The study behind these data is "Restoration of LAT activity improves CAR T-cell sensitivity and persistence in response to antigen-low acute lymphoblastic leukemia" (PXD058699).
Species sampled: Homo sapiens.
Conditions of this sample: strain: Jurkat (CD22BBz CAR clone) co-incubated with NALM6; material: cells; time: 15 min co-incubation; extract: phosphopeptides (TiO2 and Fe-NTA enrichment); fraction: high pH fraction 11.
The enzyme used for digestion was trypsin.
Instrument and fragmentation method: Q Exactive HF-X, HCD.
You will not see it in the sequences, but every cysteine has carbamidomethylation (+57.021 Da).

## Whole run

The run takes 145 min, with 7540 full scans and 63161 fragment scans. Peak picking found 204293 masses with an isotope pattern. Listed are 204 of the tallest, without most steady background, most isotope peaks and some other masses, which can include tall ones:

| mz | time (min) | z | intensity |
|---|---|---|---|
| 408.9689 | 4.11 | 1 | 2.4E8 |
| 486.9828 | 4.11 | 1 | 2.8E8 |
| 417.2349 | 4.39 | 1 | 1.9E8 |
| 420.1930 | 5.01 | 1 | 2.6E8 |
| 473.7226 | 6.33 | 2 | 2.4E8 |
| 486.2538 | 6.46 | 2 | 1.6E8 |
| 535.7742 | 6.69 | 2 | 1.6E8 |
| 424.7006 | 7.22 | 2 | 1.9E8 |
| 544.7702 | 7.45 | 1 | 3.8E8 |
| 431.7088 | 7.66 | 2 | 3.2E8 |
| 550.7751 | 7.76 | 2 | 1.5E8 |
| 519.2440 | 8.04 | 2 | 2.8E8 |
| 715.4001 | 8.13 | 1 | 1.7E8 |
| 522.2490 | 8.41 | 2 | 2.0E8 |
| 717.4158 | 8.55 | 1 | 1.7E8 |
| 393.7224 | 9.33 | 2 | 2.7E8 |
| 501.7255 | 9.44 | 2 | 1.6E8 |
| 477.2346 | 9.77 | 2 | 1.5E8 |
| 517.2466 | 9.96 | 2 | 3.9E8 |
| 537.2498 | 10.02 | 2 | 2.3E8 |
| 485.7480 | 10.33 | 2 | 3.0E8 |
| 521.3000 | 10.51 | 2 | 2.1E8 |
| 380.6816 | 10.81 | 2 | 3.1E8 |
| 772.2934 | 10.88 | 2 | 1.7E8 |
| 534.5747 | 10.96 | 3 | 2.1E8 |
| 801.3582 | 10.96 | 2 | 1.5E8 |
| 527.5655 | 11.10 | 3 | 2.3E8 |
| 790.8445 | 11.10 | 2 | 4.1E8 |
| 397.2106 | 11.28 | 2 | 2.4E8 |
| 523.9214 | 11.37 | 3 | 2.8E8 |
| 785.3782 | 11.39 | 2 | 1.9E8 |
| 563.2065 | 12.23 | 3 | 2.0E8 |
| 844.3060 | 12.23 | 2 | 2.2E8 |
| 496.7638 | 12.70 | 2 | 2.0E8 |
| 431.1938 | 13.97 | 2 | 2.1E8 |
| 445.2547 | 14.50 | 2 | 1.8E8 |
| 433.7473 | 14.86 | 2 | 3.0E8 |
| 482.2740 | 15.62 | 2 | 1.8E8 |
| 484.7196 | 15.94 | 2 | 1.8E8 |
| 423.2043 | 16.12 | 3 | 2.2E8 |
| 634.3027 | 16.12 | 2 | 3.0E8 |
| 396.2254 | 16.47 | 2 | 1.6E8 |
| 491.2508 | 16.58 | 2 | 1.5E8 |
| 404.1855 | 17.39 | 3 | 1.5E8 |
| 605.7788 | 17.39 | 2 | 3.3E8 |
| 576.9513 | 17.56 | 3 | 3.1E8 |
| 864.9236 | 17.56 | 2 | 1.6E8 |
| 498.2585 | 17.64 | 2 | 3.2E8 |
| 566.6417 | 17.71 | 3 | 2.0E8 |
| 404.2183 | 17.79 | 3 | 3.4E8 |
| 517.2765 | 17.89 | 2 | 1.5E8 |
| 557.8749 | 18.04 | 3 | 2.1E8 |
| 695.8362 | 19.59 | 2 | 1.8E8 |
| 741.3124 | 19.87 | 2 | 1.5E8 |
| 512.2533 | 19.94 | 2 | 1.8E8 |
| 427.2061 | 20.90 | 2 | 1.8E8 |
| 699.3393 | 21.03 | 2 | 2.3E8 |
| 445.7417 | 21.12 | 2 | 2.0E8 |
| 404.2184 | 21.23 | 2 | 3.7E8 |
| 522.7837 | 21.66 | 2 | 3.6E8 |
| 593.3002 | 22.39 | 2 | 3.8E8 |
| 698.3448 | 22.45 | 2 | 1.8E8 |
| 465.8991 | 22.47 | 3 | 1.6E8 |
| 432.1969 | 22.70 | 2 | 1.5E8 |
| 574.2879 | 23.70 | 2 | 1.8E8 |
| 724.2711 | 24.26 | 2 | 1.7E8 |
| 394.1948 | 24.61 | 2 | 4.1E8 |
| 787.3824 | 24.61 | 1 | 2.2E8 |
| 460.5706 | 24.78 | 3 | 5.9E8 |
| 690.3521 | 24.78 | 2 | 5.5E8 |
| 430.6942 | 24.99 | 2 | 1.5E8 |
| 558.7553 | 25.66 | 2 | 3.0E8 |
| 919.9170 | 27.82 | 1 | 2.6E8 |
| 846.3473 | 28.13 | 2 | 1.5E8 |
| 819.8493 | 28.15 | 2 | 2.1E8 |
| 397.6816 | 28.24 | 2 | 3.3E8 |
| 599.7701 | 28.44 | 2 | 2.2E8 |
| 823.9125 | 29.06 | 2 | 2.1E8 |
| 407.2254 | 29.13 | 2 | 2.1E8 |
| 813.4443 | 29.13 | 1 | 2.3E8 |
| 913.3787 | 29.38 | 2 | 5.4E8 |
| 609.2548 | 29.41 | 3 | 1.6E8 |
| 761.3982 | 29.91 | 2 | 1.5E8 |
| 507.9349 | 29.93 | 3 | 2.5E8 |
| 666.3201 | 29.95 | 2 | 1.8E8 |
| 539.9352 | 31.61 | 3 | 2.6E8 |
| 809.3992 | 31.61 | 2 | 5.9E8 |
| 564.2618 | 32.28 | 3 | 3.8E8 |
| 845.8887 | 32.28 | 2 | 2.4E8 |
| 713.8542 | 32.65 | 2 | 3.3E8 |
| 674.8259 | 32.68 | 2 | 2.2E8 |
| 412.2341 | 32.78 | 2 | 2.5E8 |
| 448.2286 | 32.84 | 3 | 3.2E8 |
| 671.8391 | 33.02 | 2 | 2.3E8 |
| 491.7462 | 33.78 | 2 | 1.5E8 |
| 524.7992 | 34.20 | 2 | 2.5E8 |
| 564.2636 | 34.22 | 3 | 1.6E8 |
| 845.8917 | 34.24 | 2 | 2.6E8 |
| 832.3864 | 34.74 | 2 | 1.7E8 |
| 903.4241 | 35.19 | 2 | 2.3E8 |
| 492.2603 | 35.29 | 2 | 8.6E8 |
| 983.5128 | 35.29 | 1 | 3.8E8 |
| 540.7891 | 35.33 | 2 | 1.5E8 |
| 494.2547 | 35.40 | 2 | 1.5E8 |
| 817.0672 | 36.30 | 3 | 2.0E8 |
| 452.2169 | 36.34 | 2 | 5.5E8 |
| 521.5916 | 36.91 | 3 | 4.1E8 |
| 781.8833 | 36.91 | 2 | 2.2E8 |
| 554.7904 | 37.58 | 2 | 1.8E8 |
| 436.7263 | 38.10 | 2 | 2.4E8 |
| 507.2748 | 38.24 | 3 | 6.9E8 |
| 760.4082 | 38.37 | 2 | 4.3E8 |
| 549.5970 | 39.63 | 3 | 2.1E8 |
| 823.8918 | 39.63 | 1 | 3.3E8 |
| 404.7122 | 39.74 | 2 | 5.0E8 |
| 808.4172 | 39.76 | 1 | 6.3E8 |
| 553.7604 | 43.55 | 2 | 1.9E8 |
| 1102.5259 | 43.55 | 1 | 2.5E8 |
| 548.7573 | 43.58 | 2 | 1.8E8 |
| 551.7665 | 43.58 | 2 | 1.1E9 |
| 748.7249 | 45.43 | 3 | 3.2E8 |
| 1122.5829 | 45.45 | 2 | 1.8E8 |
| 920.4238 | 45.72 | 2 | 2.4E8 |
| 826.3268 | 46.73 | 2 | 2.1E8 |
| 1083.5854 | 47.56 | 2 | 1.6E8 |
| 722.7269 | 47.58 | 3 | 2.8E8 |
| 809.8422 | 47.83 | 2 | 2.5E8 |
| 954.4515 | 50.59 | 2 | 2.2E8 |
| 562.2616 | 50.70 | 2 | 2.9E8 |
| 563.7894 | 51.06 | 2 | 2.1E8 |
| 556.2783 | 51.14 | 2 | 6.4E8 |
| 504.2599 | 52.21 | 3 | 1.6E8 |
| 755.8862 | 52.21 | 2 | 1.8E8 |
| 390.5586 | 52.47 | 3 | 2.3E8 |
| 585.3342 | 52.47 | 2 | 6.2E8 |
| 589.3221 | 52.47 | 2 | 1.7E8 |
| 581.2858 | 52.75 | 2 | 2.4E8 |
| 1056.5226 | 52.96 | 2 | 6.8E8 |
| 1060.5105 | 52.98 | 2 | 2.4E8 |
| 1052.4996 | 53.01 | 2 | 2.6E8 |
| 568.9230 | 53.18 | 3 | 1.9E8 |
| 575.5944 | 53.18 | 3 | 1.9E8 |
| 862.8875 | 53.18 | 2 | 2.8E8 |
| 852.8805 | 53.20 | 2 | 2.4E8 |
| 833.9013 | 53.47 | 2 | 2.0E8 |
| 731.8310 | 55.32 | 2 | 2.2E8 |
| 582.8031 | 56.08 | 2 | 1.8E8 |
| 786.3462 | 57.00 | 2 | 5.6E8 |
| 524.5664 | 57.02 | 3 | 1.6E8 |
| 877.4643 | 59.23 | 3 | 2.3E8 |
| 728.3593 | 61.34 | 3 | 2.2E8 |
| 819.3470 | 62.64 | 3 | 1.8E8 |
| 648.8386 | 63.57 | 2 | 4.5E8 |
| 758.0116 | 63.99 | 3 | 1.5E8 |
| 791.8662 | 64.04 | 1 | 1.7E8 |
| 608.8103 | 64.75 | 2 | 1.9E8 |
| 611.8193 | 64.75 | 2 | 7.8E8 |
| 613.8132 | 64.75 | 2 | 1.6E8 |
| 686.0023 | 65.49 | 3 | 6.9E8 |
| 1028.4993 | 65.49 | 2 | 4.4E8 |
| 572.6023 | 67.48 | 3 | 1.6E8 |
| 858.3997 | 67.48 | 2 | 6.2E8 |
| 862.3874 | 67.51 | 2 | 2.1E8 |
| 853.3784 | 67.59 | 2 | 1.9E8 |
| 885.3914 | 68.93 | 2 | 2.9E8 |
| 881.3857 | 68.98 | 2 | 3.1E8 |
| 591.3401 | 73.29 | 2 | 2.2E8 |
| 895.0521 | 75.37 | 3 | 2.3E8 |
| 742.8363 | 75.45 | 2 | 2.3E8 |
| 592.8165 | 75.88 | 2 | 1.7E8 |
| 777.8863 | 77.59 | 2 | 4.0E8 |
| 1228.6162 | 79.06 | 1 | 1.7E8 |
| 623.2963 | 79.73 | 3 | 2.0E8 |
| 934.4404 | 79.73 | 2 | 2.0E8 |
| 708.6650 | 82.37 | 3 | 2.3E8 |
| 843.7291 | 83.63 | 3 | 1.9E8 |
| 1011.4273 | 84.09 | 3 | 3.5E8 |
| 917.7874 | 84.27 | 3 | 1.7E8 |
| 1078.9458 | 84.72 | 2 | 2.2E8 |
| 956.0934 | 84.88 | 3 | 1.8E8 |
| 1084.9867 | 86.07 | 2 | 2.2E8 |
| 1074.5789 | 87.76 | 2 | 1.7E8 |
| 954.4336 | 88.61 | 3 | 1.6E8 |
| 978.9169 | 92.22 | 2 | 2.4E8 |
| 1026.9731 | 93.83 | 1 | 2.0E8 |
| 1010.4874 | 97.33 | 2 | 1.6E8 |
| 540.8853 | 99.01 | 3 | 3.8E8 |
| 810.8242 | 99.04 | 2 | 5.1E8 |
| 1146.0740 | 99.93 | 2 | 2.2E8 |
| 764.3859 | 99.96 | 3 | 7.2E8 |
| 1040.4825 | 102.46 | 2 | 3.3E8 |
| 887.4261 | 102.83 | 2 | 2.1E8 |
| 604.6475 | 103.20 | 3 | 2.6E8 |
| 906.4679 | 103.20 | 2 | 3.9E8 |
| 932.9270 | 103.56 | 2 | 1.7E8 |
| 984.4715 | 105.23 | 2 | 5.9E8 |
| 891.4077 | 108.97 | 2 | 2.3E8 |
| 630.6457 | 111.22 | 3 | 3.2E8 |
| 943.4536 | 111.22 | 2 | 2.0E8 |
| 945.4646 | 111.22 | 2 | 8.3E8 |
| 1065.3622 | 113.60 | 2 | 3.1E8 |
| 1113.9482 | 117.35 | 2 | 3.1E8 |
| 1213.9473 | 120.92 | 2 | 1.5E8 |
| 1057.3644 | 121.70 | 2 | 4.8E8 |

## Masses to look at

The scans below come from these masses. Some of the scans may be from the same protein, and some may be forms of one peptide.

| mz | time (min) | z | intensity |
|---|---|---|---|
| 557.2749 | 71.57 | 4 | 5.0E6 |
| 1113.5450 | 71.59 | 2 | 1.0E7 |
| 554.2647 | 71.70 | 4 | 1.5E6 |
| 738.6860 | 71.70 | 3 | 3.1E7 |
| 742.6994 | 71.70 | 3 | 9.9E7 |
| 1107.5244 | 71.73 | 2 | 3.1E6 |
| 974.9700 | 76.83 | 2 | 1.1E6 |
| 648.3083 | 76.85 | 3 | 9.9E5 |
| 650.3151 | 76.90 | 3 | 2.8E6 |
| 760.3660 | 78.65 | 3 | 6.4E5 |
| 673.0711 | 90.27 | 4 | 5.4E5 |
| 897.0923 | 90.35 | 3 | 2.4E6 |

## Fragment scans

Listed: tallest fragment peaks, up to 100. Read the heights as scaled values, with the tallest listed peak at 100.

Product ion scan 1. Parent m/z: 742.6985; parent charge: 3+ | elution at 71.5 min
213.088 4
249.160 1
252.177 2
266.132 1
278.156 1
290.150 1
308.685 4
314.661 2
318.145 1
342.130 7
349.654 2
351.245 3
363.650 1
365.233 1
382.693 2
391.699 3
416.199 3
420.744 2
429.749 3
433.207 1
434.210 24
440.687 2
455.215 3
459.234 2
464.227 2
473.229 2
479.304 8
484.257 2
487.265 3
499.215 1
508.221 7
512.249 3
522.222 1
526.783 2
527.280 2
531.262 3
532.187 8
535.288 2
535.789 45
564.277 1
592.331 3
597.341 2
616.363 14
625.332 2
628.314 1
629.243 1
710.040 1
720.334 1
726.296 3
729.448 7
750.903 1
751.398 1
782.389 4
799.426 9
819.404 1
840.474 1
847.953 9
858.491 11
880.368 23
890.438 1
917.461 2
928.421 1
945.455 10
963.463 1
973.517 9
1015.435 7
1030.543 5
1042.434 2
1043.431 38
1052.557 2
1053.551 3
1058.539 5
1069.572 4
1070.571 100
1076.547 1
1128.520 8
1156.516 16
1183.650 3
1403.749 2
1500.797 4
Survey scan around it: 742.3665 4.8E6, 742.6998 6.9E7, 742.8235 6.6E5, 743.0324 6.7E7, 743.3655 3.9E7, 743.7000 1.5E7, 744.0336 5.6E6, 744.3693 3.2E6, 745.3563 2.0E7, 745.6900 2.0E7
Possible sequences:
- DR(+6)SS(ph)PPPGYIPDELHQVAR(+6), 0.75
- DR(+6)S(ph)SPPPGYIPDELHQVAR(+6), 0.25
Too few site-determining ions to place the modification firmly.
From: Mitogen-activated protein kinase kinase kinase 2 (MAP3K2, Q9Y2U5)
Annotated peaks (top candidate):
1070.571  y9
535.789  y9^2+
1043.431  b9
434.210  b4-98
880.368  b8
1156.516  b10
616.363  y5
858.491  y7
945.455  b9-98
973.517  y8
847.953  y15^2+
799.426  y14^2+
479.304  y4
1128.520  a10
532.187  b4
342.130  int PDE
1015.435  a9
729.448  y6
1058.539  b10-98
308.685  y5^2+
782.389  b8-98
213.088  int PD
1500.797  y13
531.262  b5-98
1053.551  y9-17
429.749  y7^2+
351.245  y3
487.265  y8^2+
1183.650  y10
391.699  b8-98^2+
726.296  b6
512.249  int PPPGY
455.215  int IPDE
592.331  y10^2+
473.229  b9-98^2+
440.687  b8^2+
625.332  int PPPGYI
252.177  y2
314.661  b6-98^2+
420.744  y7-18^2+
527.280  y9-17^2+
526.783  y9-18^2+
1403.749  y12
1052.557  y9-18
318.145  int PGY
720.334  int PDELHQ
363.650  b6^2+
840.474  y7-18
710.040  p-98^3+
751.398  y13^2+ isotope
522.222  b9^2+
266.132  b5-98^2+
628.314  b6-98
750.903  y13^2+
629.243  b5
278.156  b2

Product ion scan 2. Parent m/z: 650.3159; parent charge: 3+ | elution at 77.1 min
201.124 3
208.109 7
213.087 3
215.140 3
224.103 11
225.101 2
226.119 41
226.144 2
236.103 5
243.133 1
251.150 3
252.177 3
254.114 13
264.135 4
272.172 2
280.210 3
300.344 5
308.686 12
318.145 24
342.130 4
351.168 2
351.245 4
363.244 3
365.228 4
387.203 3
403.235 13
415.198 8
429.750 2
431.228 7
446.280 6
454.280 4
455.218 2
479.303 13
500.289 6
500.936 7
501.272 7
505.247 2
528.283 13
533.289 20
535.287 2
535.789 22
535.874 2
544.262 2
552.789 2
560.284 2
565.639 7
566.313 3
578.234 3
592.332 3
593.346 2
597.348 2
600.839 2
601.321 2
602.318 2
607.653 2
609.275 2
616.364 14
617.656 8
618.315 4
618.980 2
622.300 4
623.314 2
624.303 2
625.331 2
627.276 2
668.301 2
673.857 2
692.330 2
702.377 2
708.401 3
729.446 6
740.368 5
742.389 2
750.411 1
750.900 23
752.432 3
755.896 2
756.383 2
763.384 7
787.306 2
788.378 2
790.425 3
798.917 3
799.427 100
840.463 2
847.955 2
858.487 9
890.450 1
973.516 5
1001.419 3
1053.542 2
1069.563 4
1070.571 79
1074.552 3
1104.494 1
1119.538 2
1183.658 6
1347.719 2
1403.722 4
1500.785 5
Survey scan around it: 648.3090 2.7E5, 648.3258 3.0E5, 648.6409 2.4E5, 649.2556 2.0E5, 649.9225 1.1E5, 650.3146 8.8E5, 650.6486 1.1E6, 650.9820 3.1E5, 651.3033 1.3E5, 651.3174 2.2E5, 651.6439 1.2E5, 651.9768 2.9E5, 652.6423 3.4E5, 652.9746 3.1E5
Possible sequences:
- SS(ph)PPPGYIPDELHQVAR(+6), 0.80
- S(ph)SPPPGYIPDELHQVAR(+6), 0.20
Too few site-determining ions to place the modification firmly.
From: Mitogen-activated protein kinase kinase kinase 2 (MAP3K2, Q9Y2U5)
Annotated peaks (top candidate):
799.427  y14^2+
1070.571  y9
318.145  int PGY
750.900  y13^2+
535.789  y9^2+
533.289  y14^3+
616.364  y5
254.114  b3-98
479.303  y4
528.283  int PPGYI
308.686  y5^2+
858.487  y7
415.198  int PPGY
617.656  p-98^3+
565.639  y15^3+
431.228  int PGYI
729.446  y6
1183.658  y10
973.516  y8
1500.785  y13
351.245  y3
342.130  int PDE
1403.722  y12
365.228  y6^2+
213.087  int PD
592.332  y10^2+
252.177  y2
215.140  int EL-28
790.425  y14-18^2+
251.150  int LH
429.750  y7^2+
351.168  b4-98
625.331  int PPPGYI
1053.542  y9-17
742.389  y13-17^2+
668.301  b7-98
455.218  int IPDE
702.377  y12^2+
673.857  y11^2+
847.955  y15^2+
505.247  b6-98
243.133  int EL

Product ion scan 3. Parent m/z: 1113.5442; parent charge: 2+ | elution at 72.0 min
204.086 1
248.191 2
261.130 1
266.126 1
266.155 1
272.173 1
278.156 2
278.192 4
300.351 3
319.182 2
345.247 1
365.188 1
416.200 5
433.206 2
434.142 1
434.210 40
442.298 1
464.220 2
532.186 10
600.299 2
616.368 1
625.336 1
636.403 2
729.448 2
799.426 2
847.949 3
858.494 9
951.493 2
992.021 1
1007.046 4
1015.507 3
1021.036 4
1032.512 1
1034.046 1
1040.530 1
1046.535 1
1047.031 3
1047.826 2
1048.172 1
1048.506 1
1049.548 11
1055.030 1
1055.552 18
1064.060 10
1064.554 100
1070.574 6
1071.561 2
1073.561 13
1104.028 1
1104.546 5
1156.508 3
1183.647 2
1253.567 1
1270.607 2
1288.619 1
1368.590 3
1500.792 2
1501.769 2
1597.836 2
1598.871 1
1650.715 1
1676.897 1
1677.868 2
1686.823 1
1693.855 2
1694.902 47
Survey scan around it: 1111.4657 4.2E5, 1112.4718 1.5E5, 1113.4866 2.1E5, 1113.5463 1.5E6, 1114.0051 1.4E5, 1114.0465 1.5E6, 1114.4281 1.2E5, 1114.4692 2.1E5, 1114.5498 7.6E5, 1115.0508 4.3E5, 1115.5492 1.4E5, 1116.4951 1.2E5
Possible sequences:
- DR(+6)SS(ph)PPPGYIPDELHQVAR(+6), 0.99
From: Mitogen-activated protein kinase kinase kinase 2 (MAP3K2, Q9Y2U5)
Annotated peaks:
1064.554  p-98^2+
1694.902  y15
434.210  b4-98
532.186  b4
858.494  y7
1070.574  y9
1104.546  p-18^2+
1007.046  y18-98^2+
1156.508  b10
847.949  y15^2+
1047.031  y18-18^2+
1368.590  b12
1500.792  y13
1677.868  y15-17
278.156  b2
1270.607  b12-98
799.426  y14^2+
1597.836  y14
729.448  y6
1183.647  y10
266.126  int HQ
261.130  b2-17
1676.897  y15-18
1253.567  b11
365.188  b3
616.368  y5
625.336  int PPPGYI

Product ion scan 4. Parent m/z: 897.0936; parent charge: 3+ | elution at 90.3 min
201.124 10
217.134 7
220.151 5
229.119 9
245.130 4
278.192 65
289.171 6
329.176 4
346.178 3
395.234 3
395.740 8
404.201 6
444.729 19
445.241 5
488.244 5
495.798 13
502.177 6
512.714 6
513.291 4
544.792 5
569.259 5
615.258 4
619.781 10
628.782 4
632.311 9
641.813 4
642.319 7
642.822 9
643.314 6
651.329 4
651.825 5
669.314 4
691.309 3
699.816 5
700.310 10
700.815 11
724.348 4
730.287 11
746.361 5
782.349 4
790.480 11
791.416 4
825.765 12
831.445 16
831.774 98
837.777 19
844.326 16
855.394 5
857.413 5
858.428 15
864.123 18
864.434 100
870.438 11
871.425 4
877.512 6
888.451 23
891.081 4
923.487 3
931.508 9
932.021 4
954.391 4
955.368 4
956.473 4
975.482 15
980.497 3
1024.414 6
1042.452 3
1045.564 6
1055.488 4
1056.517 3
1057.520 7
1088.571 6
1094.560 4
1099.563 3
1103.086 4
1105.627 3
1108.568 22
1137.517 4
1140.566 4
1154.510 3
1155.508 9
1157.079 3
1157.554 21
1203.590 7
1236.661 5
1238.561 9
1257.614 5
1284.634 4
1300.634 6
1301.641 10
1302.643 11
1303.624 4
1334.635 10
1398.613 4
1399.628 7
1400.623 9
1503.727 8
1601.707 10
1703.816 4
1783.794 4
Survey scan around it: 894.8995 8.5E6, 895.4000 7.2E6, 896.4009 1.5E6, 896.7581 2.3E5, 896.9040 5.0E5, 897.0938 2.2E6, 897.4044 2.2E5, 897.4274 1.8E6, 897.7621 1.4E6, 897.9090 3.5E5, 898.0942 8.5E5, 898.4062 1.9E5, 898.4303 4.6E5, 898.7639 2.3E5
Possible sequences:
- R(+6)GS(ph)DIDNPTLTVMDISPPSR(+6)S(ph)PR(+6), 0.95
From: Mitogen-activated protein kinase kinase kinase 2 (MAP3K2, Q9Y2U5)
Annotated peaks:
864.434  p-98^3+
278.192  y2
888.451  y7
1157.554  b21-98^2+
444.729  y7^2+
844.326  b7
975.482  y8
495.798  y9-98^2+
730.287  b6
790.480  y7-98
870.438  y7-18
201.124  int TV
619.781  b11-18^2+
1334.635  y11
1601.707  b14
931.508  y17-98^2+
632.311  b6-98
1155.508  b10
229.119  int DI
1238.561  b11-18
395.740  y7-98^2+
1503.727  b14-98
1203.590  y10
1057.520  b10-98
404.201  b4-98
1045.564  y19-98^2+
502.177  b4
1024.414  b9-18
289.171  b3-98
1088.571  y9
877.512  y8-98
512.714  b9-18^2+
746.361  b7-98
220.151  b2
488.244  y8^2+
544.792  y9^2+
569.259  b10-18^2+
1236.661  y11-98
615.258  b5
628.782  b11^2+
1703.816  b16-98
1137.517  b10-18
669.314  b12-18^2+
1783.794  b16-18
891.081  p-18^3+
871.425  y7-17
1094.560  y19^2+
1103.086  y20-98^2+
980.497  y17^2+
1105.627  y10-98
923.487  y16^2+

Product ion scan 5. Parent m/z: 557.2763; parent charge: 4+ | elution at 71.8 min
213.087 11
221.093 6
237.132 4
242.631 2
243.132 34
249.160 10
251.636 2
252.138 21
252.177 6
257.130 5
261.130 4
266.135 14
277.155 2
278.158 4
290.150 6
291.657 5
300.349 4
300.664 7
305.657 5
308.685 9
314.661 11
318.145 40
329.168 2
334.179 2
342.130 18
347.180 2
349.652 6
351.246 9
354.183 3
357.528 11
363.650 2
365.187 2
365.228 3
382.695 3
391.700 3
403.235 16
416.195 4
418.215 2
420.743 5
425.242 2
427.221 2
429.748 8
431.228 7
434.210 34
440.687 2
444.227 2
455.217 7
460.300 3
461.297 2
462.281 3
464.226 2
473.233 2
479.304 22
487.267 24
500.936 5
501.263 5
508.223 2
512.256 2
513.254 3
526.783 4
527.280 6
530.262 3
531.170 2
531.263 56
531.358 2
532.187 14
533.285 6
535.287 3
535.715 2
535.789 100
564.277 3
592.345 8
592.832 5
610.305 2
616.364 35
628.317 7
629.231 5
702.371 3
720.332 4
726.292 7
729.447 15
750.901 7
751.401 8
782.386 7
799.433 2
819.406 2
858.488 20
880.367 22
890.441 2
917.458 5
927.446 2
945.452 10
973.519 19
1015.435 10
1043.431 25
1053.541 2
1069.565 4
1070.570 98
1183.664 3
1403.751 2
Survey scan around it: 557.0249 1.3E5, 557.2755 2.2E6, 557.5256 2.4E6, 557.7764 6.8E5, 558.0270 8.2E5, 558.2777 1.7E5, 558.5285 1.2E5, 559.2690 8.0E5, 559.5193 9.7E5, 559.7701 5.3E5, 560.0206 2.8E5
The same neutral mass as scan 3, at another charge and at about the same time. Recurring here: that scan's b3, b4, y5, y6, y7, y9, y10 and y14^2+.
Possible sequences:
- DR(+6)SS(ph)PPPGYIPDELHQVAR(+6), 0.90
- DR(+6)S(ph)SPPPGYIPDELHQVAR(+6), 0.05
Too few site-determining ions to place the modification firmly.
From: Mitogen-activated protein kinase kinase kinase 2 (MAP3K2, Q9Y2U5)
Annotated peaks (top candidate):
535.789  y9^2+
1070.570  y9
531.263  b5-98
318.145  int PGY
616.364  y5
434.210  b4-98
243.132  int EL
1043.431  b9
487.267  y8^2+
880.367  b8
479.304  y4
858.488  y7
973.519  y8
342.130  int PDE
729.447  y6
532.187  b4
266.135  b5-98^2+
357.528  y9^3+
213.087  int PD
314.661  b6-98^2+
945.452  b9-98
1015.435  a9
249.160  int YI-28
308.685  y5^2+
351.246  y3
429.748  y7^2+
751.401  y13^2+ isotope
782.386  b8-98
750.901  y13^2+
628.317  b6-98
726.292  b6
431.228  int PGYI
455.217  int IPDE
252.177  y2
527.280  y9-17^2+
533.285  y14^3+
221.093  int GY
420.743  y7-18^2+
500.936  y13^3+
526.783  y9-18^2+
278.158  b2
720.332  int PDELHQ
261.130  b2-17
1183.664  y10
702.371  y12^2+
365.228  y6^2+
391.700  b8-98^2+
462.281  y4-17
473.233  b9-98^2+
365.187  b3
363.650  b6^2+
1053.541  y9-17
799.433  y14^2+
277.155  int YI
461.297  y4-18
440.687  b8^2+
347.180  b3-18
334.179  int GYI
1403.751  y12

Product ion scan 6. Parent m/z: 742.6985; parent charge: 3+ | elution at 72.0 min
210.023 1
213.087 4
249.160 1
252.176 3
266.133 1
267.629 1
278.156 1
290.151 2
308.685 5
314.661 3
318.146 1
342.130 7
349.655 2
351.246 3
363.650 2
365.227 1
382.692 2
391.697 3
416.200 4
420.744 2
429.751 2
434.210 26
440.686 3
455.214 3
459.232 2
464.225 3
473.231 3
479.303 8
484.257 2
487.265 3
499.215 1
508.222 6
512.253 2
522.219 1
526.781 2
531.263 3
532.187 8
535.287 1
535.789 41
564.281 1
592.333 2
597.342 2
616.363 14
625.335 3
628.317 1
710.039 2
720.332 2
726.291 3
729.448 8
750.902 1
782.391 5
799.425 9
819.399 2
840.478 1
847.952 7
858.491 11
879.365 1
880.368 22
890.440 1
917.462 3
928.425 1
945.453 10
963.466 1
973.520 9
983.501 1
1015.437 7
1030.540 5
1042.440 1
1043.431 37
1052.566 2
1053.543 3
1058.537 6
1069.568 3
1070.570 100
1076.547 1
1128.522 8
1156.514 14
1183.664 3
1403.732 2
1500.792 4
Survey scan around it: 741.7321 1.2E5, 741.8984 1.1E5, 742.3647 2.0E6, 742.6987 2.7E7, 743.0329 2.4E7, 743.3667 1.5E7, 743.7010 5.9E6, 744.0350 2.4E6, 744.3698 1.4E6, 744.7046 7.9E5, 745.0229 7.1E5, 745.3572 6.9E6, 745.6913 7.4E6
Same neutral mass as scan 3, at another charge and at about the same time. Shared peaks include that scan's y5, y6, y7, y9, y10, y13, y14^2+ and y15^2+.
Possible sequences:
- DR(+6)SS(ph)PPPGYIPDELHQVAR(+6), 0.80
- DR(+6)S(ph)SPPPGYIPDELHQVAR(+6), 0.20
Too few site-determining ions to place the modification firmly.
From: Mitogen-activated protein kinase kinase kinase 2 (MAP3K2, Q9Y2U5)
Annotated peaks (top candidate):
1070.570  y9
535.789  y9^2+
1043.431  b9
434.210  b4-98
880.368  b8
616.363  y5
1156.514  b10
858.491  y7
945.453  b9-98
973.520  y8
799.425  y14^2+
1128.522  a10
729.448  y6
532.187  b4
479.303  y4
847.952  y15^2+
1015.437  a9
342.130  int PDE
1058.537  b10-98
308.685  y5^2+
782.391  b8-98
1500.792  y13
213.087  int PD
487.265  y8^2+
1053.543  y9-17
351.246  y3
531.263  b5-98
1183.664  y10
473.231  b9-98^2+
726.291  b6
440.686  b8^2+
314.661  b6-98^2+
252.176  y2
391.697  b8-98^2+
455.214  int IPDE
625.335  int PPPGYI
526.781  y9-18^2+
429.751  y7^2+
363.650  b6^2+
512.253  int PPPGY
420.744  y7-18^2+
720.332  int PDELHQ
1052.566  y9-18
592.333  y10^2+
710.039  p-98^3+
1403.732  y12
266.133  b5-98^2+
522.219  b9^2+
365.227  y6^2+
318.146  int PGY
750.902  y13^2+
278.156  b2
840.478  y7-18
628.317  b6-98

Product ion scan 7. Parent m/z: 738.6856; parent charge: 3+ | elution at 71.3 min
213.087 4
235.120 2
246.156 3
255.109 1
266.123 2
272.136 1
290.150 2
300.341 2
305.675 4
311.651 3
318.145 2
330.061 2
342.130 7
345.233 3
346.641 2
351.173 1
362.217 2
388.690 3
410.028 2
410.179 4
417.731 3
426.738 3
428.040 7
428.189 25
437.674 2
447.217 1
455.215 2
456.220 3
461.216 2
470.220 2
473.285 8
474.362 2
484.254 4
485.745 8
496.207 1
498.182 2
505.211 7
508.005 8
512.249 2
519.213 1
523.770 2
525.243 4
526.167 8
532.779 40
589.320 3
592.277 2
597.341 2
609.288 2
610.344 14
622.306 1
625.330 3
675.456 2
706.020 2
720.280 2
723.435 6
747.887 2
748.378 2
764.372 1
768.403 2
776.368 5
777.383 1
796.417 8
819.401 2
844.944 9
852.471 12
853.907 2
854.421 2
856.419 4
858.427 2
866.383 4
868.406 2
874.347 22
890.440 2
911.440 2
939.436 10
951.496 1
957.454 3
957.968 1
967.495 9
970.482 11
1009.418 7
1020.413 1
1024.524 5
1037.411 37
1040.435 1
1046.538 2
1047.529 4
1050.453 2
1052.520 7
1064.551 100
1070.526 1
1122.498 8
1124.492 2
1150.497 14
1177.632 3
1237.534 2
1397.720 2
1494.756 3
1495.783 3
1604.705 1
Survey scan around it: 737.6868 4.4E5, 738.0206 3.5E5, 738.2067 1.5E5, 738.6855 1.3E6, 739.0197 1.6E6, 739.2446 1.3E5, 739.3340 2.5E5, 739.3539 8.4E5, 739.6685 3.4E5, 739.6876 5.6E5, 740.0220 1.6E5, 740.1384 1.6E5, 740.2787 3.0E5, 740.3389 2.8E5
Possible sequences:
- DRSS(ph)PPPGYIPDELHQVAR, 0.80
- DRS(ph)SPPPGYIPDELHQVAR, 0.20
Too few site-determining ions to place the modification firmly.
From: Mitogen-activated protein kinase kinase kinase 2 (MAP3K2, Q9Y2U5)
Annotated peaks (top candidate):
1064.551  y9
532.779  y9^2+
1037.411  b9
428.189  b4-98
874.347  b8
1150.497  b10
610.344  y5
852.471  y7
939.436  b9-98
844.944  y15^2+
967.495  y8
473.285  y4
796.417  y14^2+
526.167  b4
1122.498  a10
1009.418  a9
1052.520  b10-98
342.130  int PDE
723.435  y6
776.368  b8-98
484.254  y8^2+
213.087  int PD
305.675  y5^2+
525.243  b5-98
1047.529  y9-17
1177.632  y10
589.320  y10^2+
426.738  y7^2+
417.731  y7-18^2+
246.156  y2
388.690  b8-98^2+
311.651  b6-98^2+
437.674  b8^2+
720.280  b6
470.220  b9-98^2+
523.770  y9-18^2+
512.249  int PPPGY
592.277  int PDELH
706.020  p-98^3+
1397.720  y12
455.215  int IPDE
1046.538  y9-18
362.217  y6^2+
318.145  int PGY
747.887  y13^2+
266.123  int HQ
519.213  b9^2+
272.136  b2
1604.705  b14
255.109  b2-17

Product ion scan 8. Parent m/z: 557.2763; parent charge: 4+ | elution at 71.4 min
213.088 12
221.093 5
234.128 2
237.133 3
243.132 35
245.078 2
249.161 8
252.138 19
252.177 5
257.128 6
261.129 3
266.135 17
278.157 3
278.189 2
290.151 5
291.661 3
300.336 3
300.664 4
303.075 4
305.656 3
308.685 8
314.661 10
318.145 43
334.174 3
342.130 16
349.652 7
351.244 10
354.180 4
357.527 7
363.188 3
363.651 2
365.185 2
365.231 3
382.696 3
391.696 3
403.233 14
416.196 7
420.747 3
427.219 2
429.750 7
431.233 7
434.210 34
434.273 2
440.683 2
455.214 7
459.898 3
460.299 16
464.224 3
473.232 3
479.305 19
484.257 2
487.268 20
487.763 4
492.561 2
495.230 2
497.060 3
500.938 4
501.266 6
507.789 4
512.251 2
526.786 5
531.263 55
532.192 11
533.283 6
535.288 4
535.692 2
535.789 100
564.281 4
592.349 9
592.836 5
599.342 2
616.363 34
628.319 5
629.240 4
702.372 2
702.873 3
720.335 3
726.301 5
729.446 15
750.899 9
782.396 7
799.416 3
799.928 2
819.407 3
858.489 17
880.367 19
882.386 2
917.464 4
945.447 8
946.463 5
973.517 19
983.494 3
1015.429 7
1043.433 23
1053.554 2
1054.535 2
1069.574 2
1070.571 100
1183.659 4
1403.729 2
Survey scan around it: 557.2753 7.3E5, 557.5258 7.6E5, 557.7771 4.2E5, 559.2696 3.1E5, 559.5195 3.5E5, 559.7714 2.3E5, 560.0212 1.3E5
The same precursor as scan 5 and at about the same time. The peaks in common include scan 5's y9^3+, y10, y12, y12^2+, y13^2+, y13^3+, y14^2+ and y14^3+.
Possible sequences:
- DR(+6)SS(ph)PPPGYIPDELHQVAR(+6), 0.90
- DR(+6)S(ph)SPPPGYIPDELHQVAR(+6), 0.10
Too few site-determining ions to place the modification firmly.
From: Mitogen-activated protein kinase kinase kinase 2 (MAP3K2, Q9Y2U5)
Annotated peaks (top candidate):
535.789  y9^2+
1070.571  y9
531.263  b5-98
318.145  int PGY
243.132  int EL
616.363  y5
434.210  b4-98
1043.433  b9
487.268  y8^2+
479.305  y4
880.367  b8
973.517  y8
858.489  y7
266.135  b5-98^2+
342.130  int PDE
729.446  y6
213.088  int PD
532.192  b4
351.244  y3
314.661  b6-98^2+
750.899  y13^2+
308.685  y5^2+
945.447  b9-98
357.527  y9^3+
782.396  b8-98
429.750  y7^2+
455.214  int IPDE
533.283  y14^3+
252.177  y2
628.319  b6-98
726.301  b6
526.786  y9-18^2+
221.093  int GY
629.240  b5
1183.659  y10
500.938  y13^3+
278.157  b2
261.129  b2-17
391.696  b8-98^2+
720.335  int PDELHQ
420.747  y7-18^2+
363.188  b7-98^2+
473.232  b9-98^2+
334.174  int GYI
365.231  y6^2+
799.416  y14^2+
702.873  y12^2+ isotope
512.251  int PPPGY
245.078  int DE
440.683  b8^2+
363.651  b6^2+
1053.554  y9-17
599.342  y5-17
1403.729  y12
365.185  b3
702.372  y12^2+

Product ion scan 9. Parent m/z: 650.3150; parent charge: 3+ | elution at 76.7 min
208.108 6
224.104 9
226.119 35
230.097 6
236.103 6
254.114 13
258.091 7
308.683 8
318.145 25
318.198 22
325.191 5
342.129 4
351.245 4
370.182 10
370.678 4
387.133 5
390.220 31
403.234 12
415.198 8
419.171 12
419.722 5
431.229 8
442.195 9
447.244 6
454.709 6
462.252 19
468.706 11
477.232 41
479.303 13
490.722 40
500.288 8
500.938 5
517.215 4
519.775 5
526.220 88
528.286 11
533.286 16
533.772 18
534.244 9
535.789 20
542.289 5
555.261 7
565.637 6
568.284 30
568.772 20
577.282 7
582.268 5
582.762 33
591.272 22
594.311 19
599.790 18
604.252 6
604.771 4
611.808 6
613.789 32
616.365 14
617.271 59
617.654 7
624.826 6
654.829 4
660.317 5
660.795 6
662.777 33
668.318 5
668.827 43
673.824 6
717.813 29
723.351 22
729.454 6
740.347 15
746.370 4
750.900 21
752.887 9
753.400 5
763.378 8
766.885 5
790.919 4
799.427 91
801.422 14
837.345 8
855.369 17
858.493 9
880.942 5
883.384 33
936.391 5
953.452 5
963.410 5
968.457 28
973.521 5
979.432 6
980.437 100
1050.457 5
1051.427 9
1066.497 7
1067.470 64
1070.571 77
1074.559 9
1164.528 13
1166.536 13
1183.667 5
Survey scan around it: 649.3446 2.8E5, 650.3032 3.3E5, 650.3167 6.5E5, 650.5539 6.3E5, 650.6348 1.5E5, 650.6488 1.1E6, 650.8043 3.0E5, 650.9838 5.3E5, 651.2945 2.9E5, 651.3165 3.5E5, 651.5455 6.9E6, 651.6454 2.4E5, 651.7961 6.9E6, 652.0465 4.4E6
Relative to scan 3, the neutral mass is about 277.15 Da lighter. Shared peaks include that scan's y5, y6, y7, y9, y10 and y14^2+.
Possible sequences:
- SS(ph)PPPGYIPDELHQVAR(+6), 0.80
- S(ph)SPPPGYIPDELHQVAR(+6), 0.20
Too few site-determining ions to place the modification firmly.
From: Mitogen-activated protein kinase kinase kinase 2 (MAP3K2, Q9Y2U5)
Annotated peaks (top candidate):
799.427  y14^2+
1070.571  y9
750.900  y13^2+
535.789  y9^2+
533.286  y14^3+
616.365  y5
479.303  y4
254.114  b3-98
858.493  y7
308.683  y5^2+
617.654  p-98^3+
729.454  y6
565.637  y15^3+
1183.667  y10
973.521  y8
351.245  y3
790.919  y14-17^2+

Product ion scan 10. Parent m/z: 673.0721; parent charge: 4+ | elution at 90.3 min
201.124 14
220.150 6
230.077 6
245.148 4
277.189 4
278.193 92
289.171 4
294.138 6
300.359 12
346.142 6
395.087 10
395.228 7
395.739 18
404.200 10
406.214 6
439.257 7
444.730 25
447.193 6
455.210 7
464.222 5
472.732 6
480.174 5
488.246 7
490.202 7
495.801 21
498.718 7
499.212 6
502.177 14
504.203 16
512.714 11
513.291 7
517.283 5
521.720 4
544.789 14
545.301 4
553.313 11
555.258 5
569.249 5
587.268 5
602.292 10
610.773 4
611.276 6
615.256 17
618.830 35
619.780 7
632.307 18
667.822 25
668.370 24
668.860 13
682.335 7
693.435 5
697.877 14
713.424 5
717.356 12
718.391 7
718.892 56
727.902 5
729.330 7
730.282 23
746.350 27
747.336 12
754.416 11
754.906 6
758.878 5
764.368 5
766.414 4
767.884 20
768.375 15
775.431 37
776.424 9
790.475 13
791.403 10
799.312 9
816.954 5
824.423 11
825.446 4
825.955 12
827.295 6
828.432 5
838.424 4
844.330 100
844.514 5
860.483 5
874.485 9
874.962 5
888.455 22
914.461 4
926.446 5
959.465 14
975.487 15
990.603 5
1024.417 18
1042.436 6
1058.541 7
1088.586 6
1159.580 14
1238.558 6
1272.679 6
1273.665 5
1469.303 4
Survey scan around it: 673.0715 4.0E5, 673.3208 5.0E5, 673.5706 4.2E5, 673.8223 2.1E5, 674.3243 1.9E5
Same neutral mass as scan 4, at another charge and at about the same time. The peaks in common include scan 4's b7, y2, y7, y7^2+, y8, y8^2+, y9 and y9^2+.
Possible sequences:
- R(+6)GS(ph)DIDNPTLTVMDISPPSR(+6)S(ph)PR(+6), 0.95
From: Mitogen-activated protein kinase kinase kinase 2 (MAP3K2, Q9Y2U5)
Annotated peaks:
844.330  b7
278.193  y2
718.892  y13-98^2+
775.431  y14-98^2+
618.830  y11-98^2+
746.350  b7-98
667.822  y11^2+
444.730  y7^2+
668.370  y12-98^2+
730.282  b6
888.455  y7
495.801  y9-98^2+
767.884  y13^2+
395.739  y7-98^2+
632.307  b6-98
1024.417  b9-18
615.256  b5
975.487  y8
768.375  y20^3+
201.124  int TV
544.789  y9^2+
502.177  b4
790.475  y7-98
717.356  y12^2+
825.955  y15-98^2+
824.423  y14^2+
553.313  y10-98^2+
512.714  b9-18^2+
602.292  y10^2+
404.200  b4-98
791.403  y6
874.485  y16-98^2+
488.246  y8^2+
439.257  y8-98^2+
395.228  int ISPP
619.780  b11-18^2+
827.295  b7-17
447.193  int TVMD
230.077  int DN
346.142  int VMD
1238.558  b11-18
1042.436  b9
472.732  b9-98^2+
220.150  b2
1088.586  y9
517.283  b5-98
990.603  y9-98
587.268  a5
758.878  y13-18^2+
569.249  b10-18^2+
914.461  y16-18^2+
289.171  b3-98
521.720  b9^2+

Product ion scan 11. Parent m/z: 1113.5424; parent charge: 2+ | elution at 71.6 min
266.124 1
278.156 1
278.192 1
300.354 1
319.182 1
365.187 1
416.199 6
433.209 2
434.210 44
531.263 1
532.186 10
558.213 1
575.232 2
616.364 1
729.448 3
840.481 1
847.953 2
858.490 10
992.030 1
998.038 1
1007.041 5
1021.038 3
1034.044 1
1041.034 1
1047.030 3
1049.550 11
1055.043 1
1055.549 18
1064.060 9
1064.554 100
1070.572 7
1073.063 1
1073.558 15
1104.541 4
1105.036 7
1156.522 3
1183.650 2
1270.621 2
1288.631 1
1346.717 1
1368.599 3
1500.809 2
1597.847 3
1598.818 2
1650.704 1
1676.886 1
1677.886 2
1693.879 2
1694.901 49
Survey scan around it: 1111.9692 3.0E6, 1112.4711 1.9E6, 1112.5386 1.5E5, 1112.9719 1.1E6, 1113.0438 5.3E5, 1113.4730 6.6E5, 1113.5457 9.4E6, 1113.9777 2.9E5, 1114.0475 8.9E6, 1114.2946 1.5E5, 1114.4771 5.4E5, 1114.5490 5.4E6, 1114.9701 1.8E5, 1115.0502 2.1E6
Same precursor as scan 3 and at about the same time. Shared peaks include scan 3's y6, y7, y9, y10, y13, y14, y15 and y15^2+.
Possible sequences:
- DR(+6)SS(ph)PPPGYIPDELHQVAR(+6), 0.99
From: Mitogen-activated protein kinase kinase kinase 2 (MAP3K2, Q9Y2U5)
Annotated peaks:
1064.554  p-98^2+
1694.901  y15
434.210  b4-98
858.490  y7
532.186  b4
1105.036  p-17^2+
1070.572  y9
1007.041  y18-98^2+
1104.541  p-18^2+
1156.522  b10
1368.599  b12
1047.030  y18-18^2+
1597.847  y14
729.448  y6
1500.809  y13
847.953  y15^2+
1677.886  y15-17
1270.621  b12-98
1183.650  y10
278.156  b2
531.263  b5-98
1346.717  y11
1676.886  y15-18
365.187  b3
266.124  int HQ
616.364  y5
840.481  y7-18

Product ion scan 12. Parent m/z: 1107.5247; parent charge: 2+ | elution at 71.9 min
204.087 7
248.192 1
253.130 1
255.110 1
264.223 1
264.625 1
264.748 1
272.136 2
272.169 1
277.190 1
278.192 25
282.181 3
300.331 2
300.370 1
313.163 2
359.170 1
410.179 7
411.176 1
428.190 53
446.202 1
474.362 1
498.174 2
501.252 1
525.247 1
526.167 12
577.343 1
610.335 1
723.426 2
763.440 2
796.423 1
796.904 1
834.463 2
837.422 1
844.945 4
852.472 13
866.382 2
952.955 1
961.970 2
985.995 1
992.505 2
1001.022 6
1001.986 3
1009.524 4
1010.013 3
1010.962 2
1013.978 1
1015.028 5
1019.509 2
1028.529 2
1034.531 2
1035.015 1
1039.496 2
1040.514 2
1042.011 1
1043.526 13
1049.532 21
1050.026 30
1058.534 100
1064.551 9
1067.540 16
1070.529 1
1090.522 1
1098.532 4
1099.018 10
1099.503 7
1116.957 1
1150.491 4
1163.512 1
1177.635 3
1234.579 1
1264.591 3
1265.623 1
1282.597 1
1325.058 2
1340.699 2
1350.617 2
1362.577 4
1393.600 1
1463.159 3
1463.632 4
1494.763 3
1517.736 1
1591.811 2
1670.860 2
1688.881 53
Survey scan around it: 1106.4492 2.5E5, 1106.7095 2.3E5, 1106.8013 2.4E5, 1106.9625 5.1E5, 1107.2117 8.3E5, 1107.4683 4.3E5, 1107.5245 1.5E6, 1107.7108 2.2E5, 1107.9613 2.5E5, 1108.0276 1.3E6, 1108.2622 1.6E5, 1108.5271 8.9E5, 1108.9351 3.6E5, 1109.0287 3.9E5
Possible sequences:
- DRSS(ph)PPPGYIPDELHQVAR, 0.99
From: Mitogen-activated protein kinase kinase kinase 2 (MAP3K2, Q9Y2U5)
Annotated peaks:
1058.534  p-98^2+
428.190  b4-98
1688.881  y15
852.472  y7
526.167  b4
1099.018  p-17^2+
1064.551  y9
1001.022  y18-98^2+
1098.532  p-18^2+
1150.491  b10
844.945  y15^2+
1362.577  b12
1264.591  b12-98
1494.763  y13
1177.635  y10
723.426  y6
1591.811  y14
834.463  y7-18
1670.860  y15-18
272.136  b2
1340.699  y11
498.174  a4
525.247  b5-98
359.170  b3
610.335  y5
255.110  b2-17
796.423  y14^2+

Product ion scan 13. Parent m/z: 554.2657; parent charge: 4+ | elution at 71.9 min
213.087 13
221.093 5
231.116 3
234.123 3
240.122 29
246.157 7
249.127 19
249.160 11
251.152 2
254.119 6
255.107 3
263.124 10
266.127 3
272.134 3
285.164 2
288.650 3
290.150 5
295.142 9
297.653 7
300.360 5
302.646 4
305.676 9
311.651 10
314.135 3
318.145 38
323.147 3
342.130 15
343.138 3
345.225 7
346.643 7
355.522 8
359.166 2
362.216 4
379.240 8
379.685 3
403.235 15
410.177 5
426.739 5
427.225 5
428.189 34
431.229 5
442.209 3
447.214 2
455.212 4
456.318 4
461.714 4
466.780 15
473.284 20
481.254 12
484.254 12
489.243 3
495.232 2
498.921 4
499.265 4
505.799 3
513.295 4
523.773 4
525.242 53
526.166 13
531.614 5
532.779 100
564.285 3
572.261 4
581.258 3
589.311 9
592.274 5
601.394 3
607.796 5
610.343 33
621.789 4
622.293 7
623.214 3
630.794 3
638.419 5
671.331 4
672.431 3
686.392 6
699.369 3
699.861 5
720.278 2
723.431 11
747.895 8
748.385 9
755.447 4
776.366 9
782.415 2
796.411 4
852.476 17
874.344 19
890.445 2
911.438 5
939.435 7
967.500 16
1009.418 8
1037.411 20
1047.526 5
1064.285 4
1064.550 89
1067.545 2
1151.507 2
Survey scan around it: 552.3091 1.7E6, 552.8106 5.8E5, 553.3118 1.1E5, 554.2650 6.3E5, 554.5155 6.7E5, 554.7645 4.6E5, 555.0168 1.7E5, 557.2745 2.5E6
Same neutral mass as scan 12, in a different charge state and at about the same time. Recurring here: scan 12's b2, b3, b4, y5, y6, y7, y9 and y14^2+.
Possible sequences:
- DRSS(ph)PPPGYIPDELHQVAR, 0.90
- DRS(ph)SPPPGYIPDELHQVAR, 0.05
Too few site-determining ions to place the modification firmly.
From: Mitogen-activated protein kinase kinase kinase 2 (MAP3K2, Q9Y2U5)
Annotated peaks (top candidate):
532.779  y9^2+
1064.550  y9
525.242  b5-98
318.145  int PGY
428.189  b4-98
610.343  y5
473.284  y4
1037.411  b9
874.344  b8
852.476  y7
967.500  y8
342.130  int PDE
213.087  int PD
526.166  b4
484.254  y8^2+
723.431  y6
311.651  b6-98^2+
263.124  b5-98^2+
305.676  y5^2+
589.311  y10^2+
776.366  b8-98
355.522  y9^3+
747.895  y13^2+
1009.418  a9
246.157  y2
939.435  b9-98
345.225  y3
622.293  b6-98
221.093  int GY
426.739  y7^2+
431.229  int PGYI
592.274  int PDELH
1047.526  y9-17
498.921  y13^3+
455.212  int IPDE
362.216  y6^2+
523.773  y9-18^2+
796.411  y14^2+
266.127  int HQ
699.369  y12^2+
272.134  b2
581.258  b15^3+
623.214  b5
255.107  b2-17
720.278  b6
251.152  int LH
359.166  b3

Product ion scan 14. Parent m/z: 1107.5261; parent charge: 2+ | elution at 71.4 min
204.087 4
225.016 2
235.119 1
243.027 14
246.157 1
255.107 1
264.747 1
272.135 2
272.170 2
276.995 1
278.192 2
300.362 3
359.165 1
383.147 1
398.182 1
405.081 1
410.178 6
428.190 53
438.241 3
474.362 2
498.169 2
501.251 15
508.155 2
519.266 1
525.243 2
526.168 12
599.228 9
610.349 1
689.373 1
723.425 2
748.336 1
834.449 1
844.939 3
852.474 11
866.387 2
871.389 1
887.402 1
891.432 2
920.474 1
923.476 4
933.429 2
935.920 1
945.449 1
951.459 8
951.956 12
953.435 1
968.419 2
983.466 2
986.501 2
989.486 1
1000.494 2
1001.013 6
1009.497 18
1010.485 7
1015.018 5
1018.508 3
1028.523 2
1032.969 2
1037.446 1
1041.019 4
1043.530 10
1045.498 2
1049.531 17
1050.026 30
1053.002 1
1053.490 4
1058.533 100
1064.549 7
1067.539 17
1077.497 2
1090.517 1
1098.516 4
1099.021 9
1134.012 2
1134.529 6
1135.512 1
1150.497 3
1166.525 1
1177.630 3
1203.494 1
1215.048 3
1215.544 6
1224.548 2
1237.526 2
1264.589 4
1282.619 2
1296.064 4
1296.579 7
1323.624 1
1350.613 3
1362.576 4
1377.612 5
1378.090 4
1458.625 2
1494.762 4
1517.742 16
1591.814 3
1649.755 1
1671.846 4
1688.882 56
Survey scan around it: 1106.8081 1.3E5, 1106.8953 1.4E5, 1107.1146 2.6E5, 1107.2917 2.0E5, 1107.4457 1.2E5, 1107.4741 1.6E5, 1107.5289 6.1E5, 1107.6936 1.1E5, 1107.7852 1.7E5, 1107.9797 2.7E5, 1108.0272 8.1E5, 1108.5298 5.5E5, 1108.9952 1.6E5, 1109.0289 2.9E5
The same precursor as scan 12 and at about the same time. Recurring here: that scan's y6, y7, y9, y10, y13, y14, y15 and y15^2+.
Possible sequences:
- DRSS(ph)PPPGYIPDELHQVAR, 0.99
From: Mitogen-activated protein kinase kinase kinase 2 (MAP3K2, Q9Y2U5)
Annotated peaks:
1058.533  p-98^2+
1688.882  y15
428.190  b4-98
1050.026  y18^2+
526.168  b4
852.474  y7
1099.021  p-17^2+
1064.549  y9
1001.013  y18-98^2+
1362.576  b12
1041.019  y18-18^2+
1098.516  p-18^2+
1494.762  y13
1264.589  b12-98
1671.846  y15-17
1177.630  y10
1150.497  b10
844.939  y15^2+
1591.814  y14
723.425  y6
272.135  b2
525.243  b5-98
508.155  b4-18
498.169  a4
834.449  y7-18
610.349  y5
255.107  b2-17
246.157  y2
359.165  b3
871.389  b15^2+

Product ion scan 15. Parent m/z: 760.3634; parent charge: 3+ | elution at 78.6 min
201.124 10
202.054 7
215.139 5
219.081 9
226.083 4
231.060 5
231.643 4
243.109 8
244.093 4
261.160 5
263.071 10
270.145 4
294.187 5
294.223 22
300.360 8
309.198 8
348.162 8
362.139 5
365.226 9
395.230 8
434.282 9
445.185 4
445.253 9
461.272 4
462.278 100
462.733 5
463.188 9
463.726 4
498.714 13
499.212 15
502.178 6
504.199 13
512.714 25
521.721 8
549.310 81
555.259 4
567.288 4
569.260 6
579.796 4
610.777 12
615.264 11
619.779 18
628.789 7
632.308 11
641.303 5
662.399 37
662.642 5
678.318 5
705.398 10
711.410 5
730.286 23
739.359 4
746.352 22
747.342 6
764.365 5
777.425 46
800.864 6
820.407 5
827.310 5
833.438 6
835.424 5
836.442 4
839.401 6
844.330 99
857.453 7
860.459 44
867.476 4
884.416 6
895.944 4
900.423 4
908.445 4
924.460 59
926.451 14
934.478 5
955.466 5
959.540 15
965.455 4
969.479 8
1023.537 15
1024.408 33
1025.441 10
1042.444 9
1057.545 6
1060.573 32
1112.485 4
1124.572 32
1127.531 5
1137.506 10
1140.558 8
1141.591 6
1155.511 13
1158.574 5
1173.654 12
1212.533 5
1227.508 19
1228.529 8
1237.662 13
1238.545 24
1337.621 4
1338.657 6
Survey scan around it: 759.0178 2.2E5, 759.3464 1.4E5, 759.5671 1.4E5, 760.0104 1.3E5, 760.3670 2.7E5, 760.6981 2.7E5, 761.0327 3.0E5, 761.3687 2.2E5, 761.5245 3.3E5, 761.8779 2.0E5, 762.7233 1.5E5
Compared with scan 4, this peptide measures about 410.19 Da lighter. Shared peaks include scan 4's b4, b5, b6, b7, b10 and b11^2+. Shifted by that mass: that scan's y11 to 924.460 (y8 here).
Possible sequences:
- R(+6)GS(ph)DIDNPTLTVM(ox)DISPPSR(+6), 0.99
From: Mitogen-activated protein kinase kinase kinase 2 (MAP3K2, Q9Y2U5)
Annotated peaks:
462.278  y4
844.330  b7
549.310  y5
924.460  y8
777.425  y7
860.459  y8-64
662.399  y6
1124.572  y10
1060.573  y10-64
512.714  b9-18^2+
1238.545  b11-18
730.286  b6
746.352  b7-98
619.779  b11-18^2+
1023.537  y9
1237.662  y11
1155.511  b10
632.308  b6-98
615.264  b5
263.071  int M(ox)D
1137.506  b10-18
201.124  int TV
1042.444  b9
445.253  y4-17
463.188  int TVM(ox)D
365.226  y3
521.721  b9^2+
395.230  int ISPP
348.162  int TVM(ox)
628.789  b11^2+
502.178  b4
569.260  b10-18^2+
1057.545  b10-98
215.139  int TL
362.139  int VM(ox)D
462.733  y8^2+
1127.531  a10
1158.574  b11-98
827.310  b7-17
678.318  b12^2+
579.796  b11-98^2+
1337.621  b12-18
231.643  y4^2+

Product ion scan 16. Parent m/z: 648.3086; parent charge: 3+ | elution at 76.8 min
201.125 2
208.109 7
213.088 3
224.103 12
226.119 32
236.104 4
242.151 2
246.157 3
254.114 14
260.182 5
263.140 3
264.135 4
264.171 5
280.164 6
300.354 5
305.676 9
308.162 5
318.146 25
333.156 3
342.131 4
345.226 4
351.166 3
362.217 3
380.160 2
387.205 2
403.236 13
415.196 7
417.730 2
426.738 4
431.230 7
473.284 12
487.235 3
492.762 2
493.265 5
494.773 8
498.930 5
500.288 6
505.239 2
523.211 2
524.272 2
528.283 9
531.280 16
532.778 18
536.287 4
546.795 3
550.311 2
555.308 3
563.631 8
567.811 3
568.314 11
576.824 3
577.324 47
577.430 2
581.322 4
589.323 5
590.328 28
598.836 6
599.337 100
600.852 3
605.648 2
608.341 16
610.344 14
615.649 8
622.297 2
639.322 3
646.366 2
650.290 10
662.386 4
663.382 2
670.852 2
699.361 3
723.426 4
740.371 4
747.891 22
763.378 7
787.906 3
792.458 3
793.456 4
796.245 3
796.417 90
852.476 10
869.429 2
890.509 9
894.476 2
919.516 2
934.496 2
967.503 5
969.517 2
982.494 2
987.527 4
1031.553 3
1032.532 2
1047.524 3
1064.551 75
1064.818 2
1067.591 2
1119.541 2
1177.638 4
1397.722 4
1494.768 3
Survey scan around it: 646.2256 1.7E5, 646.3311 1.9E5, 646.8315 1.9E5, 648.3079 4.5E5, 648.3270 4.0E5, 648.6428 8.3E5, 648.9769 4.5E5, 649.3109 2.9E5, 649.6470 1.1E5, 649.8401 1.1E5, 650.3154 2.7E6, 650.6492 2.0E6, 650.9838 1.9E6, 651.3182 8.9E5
Relative to scan 13, this peptide measures about 271.13 Da lighter. The peaks in common include that scan's y7^2+, y8, y9, y9^2+, y10^2+, y12^2+, y13^2+ and y14^2+.
Possible sequences:
- SS(ph)PPPGYIPDELHQVAR, 0.75
- S(ph)SPPPGYIPDELHQVAR, 0.25
Too few site-determining ions to place the modification firmly.
From: Mitogen-activated protein kinase kinase kinase 2 (MAP3K2, Q9Y2U5)
Annotated peaks (top candidate):
796.417  y14^2+
1064.551  y9
318.146  int PGY
747.891  y13^2+
532.778  y9^2+
531.280  y14^3+
254.114  b3-98
610.344  y5
473.284  y4
852.476  y7
528.283  int PPGYI
305.676  y5^2+
615.649  p-98^3+
563.631  y15^3+
415.196  int PPGY
431.230  int PGYI
967.503  y8
589.323  y10^2+
342.131  int PDE
1177.638  y10
345.226  y3
723.426  y6
426.738  y7^2+
1397.722  y12
1494.768  y13
1047.524  y9-17
787.906  y14-17^2+
699.361  y12^2+
362.217  y6^2+
246.157  y2
351.166  b4-98
417.730  y7-18^2+
670.852  y11^2+
505.239  b6-98
524.272  y9-17^2+

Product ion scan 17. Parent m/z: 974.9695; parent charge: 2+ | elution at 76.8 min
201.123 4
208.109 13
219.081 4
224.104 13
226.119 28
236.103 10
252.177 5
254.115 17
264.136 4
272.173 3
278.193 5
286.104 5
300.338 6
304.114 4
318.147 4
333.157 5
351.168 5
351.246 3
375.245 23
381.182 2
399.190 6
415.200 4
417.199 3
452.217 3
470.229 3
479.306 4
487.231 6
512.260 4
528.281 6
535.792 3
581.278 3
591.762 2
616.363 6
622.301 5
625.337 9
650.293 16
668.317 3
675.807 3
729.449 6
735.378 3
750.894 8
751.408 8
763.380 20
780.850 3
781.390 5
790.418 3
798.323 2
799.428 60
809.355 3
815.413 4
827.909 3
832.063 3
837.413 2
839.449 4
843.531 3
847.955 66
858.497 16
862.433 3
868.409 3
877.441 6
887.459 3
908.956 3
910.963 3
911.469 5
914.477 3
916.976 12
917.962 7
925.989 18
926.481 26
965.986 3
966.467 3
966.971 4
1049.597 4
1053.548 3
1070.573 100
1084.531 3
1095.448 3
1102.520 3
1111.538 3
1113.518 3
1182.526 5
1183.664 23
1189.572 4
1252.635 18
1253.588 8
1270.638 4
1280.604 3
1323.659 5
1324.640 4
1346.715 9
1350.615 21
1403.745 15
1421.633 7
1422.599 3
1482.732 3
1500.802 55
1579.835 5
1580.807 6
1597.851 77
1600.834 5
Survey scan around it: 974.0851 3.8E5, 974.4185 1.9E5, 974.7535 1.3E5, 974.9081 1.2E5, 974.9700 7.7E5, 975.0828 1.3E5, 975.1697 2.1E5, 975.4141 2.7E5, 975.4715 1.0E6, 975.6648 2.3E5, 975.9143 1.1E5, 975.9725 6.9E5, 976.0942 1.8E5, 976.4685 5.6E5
Relative to scan 11, the neutral mass is about 277.15 Da lighter. Recurring here: scan 11's y6, y7, y9, y10, y11, y13, y14 and y15^2+.
Possible sequences:
- SS(ph)PPPGYIPDELHQVAR(+6), 0.75
- S(ph)SPPPGYIPDELHQVAR(+6), 0.25
Too few site-determining ions to place the modification firmly.
From: Mitogen-activated protein kinase kinase kinase 2 (MAP3K2, Q9Y2U5)
Annotated peaks (top candidate):
1070.573  y9
1597.851  y14
847.955  y15^2+
799.428  y14^2+
1500.802  y13
1183.664  y10
925.989  p-98^2+
254.115  b3-98
858.497  y7
1403.745  y12
625.337  int PPPGYI
1346.715  y11
616.363  y5
528.281  int PPGYI
729.449  y6
252.177  y2
351.168  b4-98
1579.835  y14-18
781.390  b8-98
415.200  int PPGY
318.147  int PGY
839.449  y15-17^2+
479.306  y4
790.418  y14-18^2+
1053.548  y9-17
535.792  y9^2+
351.246  y3

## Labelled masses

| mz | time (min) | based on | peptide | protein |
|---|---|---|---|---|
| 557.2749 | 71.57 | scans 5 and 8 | DR(+6)SS(ph)PPPGYIPDELHQVAR(+6) (site uncertain) | MAP3K2 |
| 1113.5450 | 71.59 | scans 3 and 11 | DR(+6)SS(ph)PPPGYIPDELHQVAR(+6) | MAP3K2 |
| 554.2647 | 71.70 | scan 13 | DRSS(ph)PPPGYIPDELHQVAR (site uncertain) | MAP3K2 |
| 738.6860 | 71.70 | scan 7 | DRSS(ph)PPPGYIPDELHQVAR (site uncertain) | MAP3K2 |
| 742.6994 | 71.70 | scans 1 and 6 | DR(+6)SS(ph)PPPGYIPDELHQVAR(+6) (site uncertain) | MAP3K2 |
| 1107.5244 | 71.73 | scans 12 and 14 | DRSS(ph)PPPGYIPDELHQVAR | MAP3K2 |
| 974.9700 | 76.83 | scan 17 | SS(ph)PPPGYIPDELHQVAR(+6) (site uncertain) | MAP3K2 |
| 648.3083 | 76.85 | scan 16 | SS(ph)PPPGYIPDELHQVAR (site uncertain) | MAP3K2 |
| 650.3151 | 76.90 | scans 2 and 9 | SS(ph)PPPGYIPDELHQVAR(+6) (site uncertain) | MAP3K2 |
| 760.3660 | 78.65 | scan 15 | R(+6)GS(ph)DIDNPTLTVM(ox)DISPPSR(+6) | MAP3K2 |
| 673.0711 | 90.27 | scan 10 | R(+6)GS(ph)DIDNPTLTVMDISPPSR(+6)S(ph)PR(+6) | MAP3K2 |
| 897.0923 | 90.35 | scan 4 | R(+6)GS(ph)DIDNPTLTVMDISPPSR(+6)S(ph)PR(+6) | MAP3K2 |

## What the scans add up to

- Scans 1, 2, 3, 4, 5, 6, 7, 8, 9, 10, 11, 12, 13, 14, 15, 16 and 17: 4 peptides of Mitogen-activated protein kinase kinase kinase 2 (MAP3K2, Q9Y2U5). These scans cover residues 161-179 and 329-351 of its 619 residues.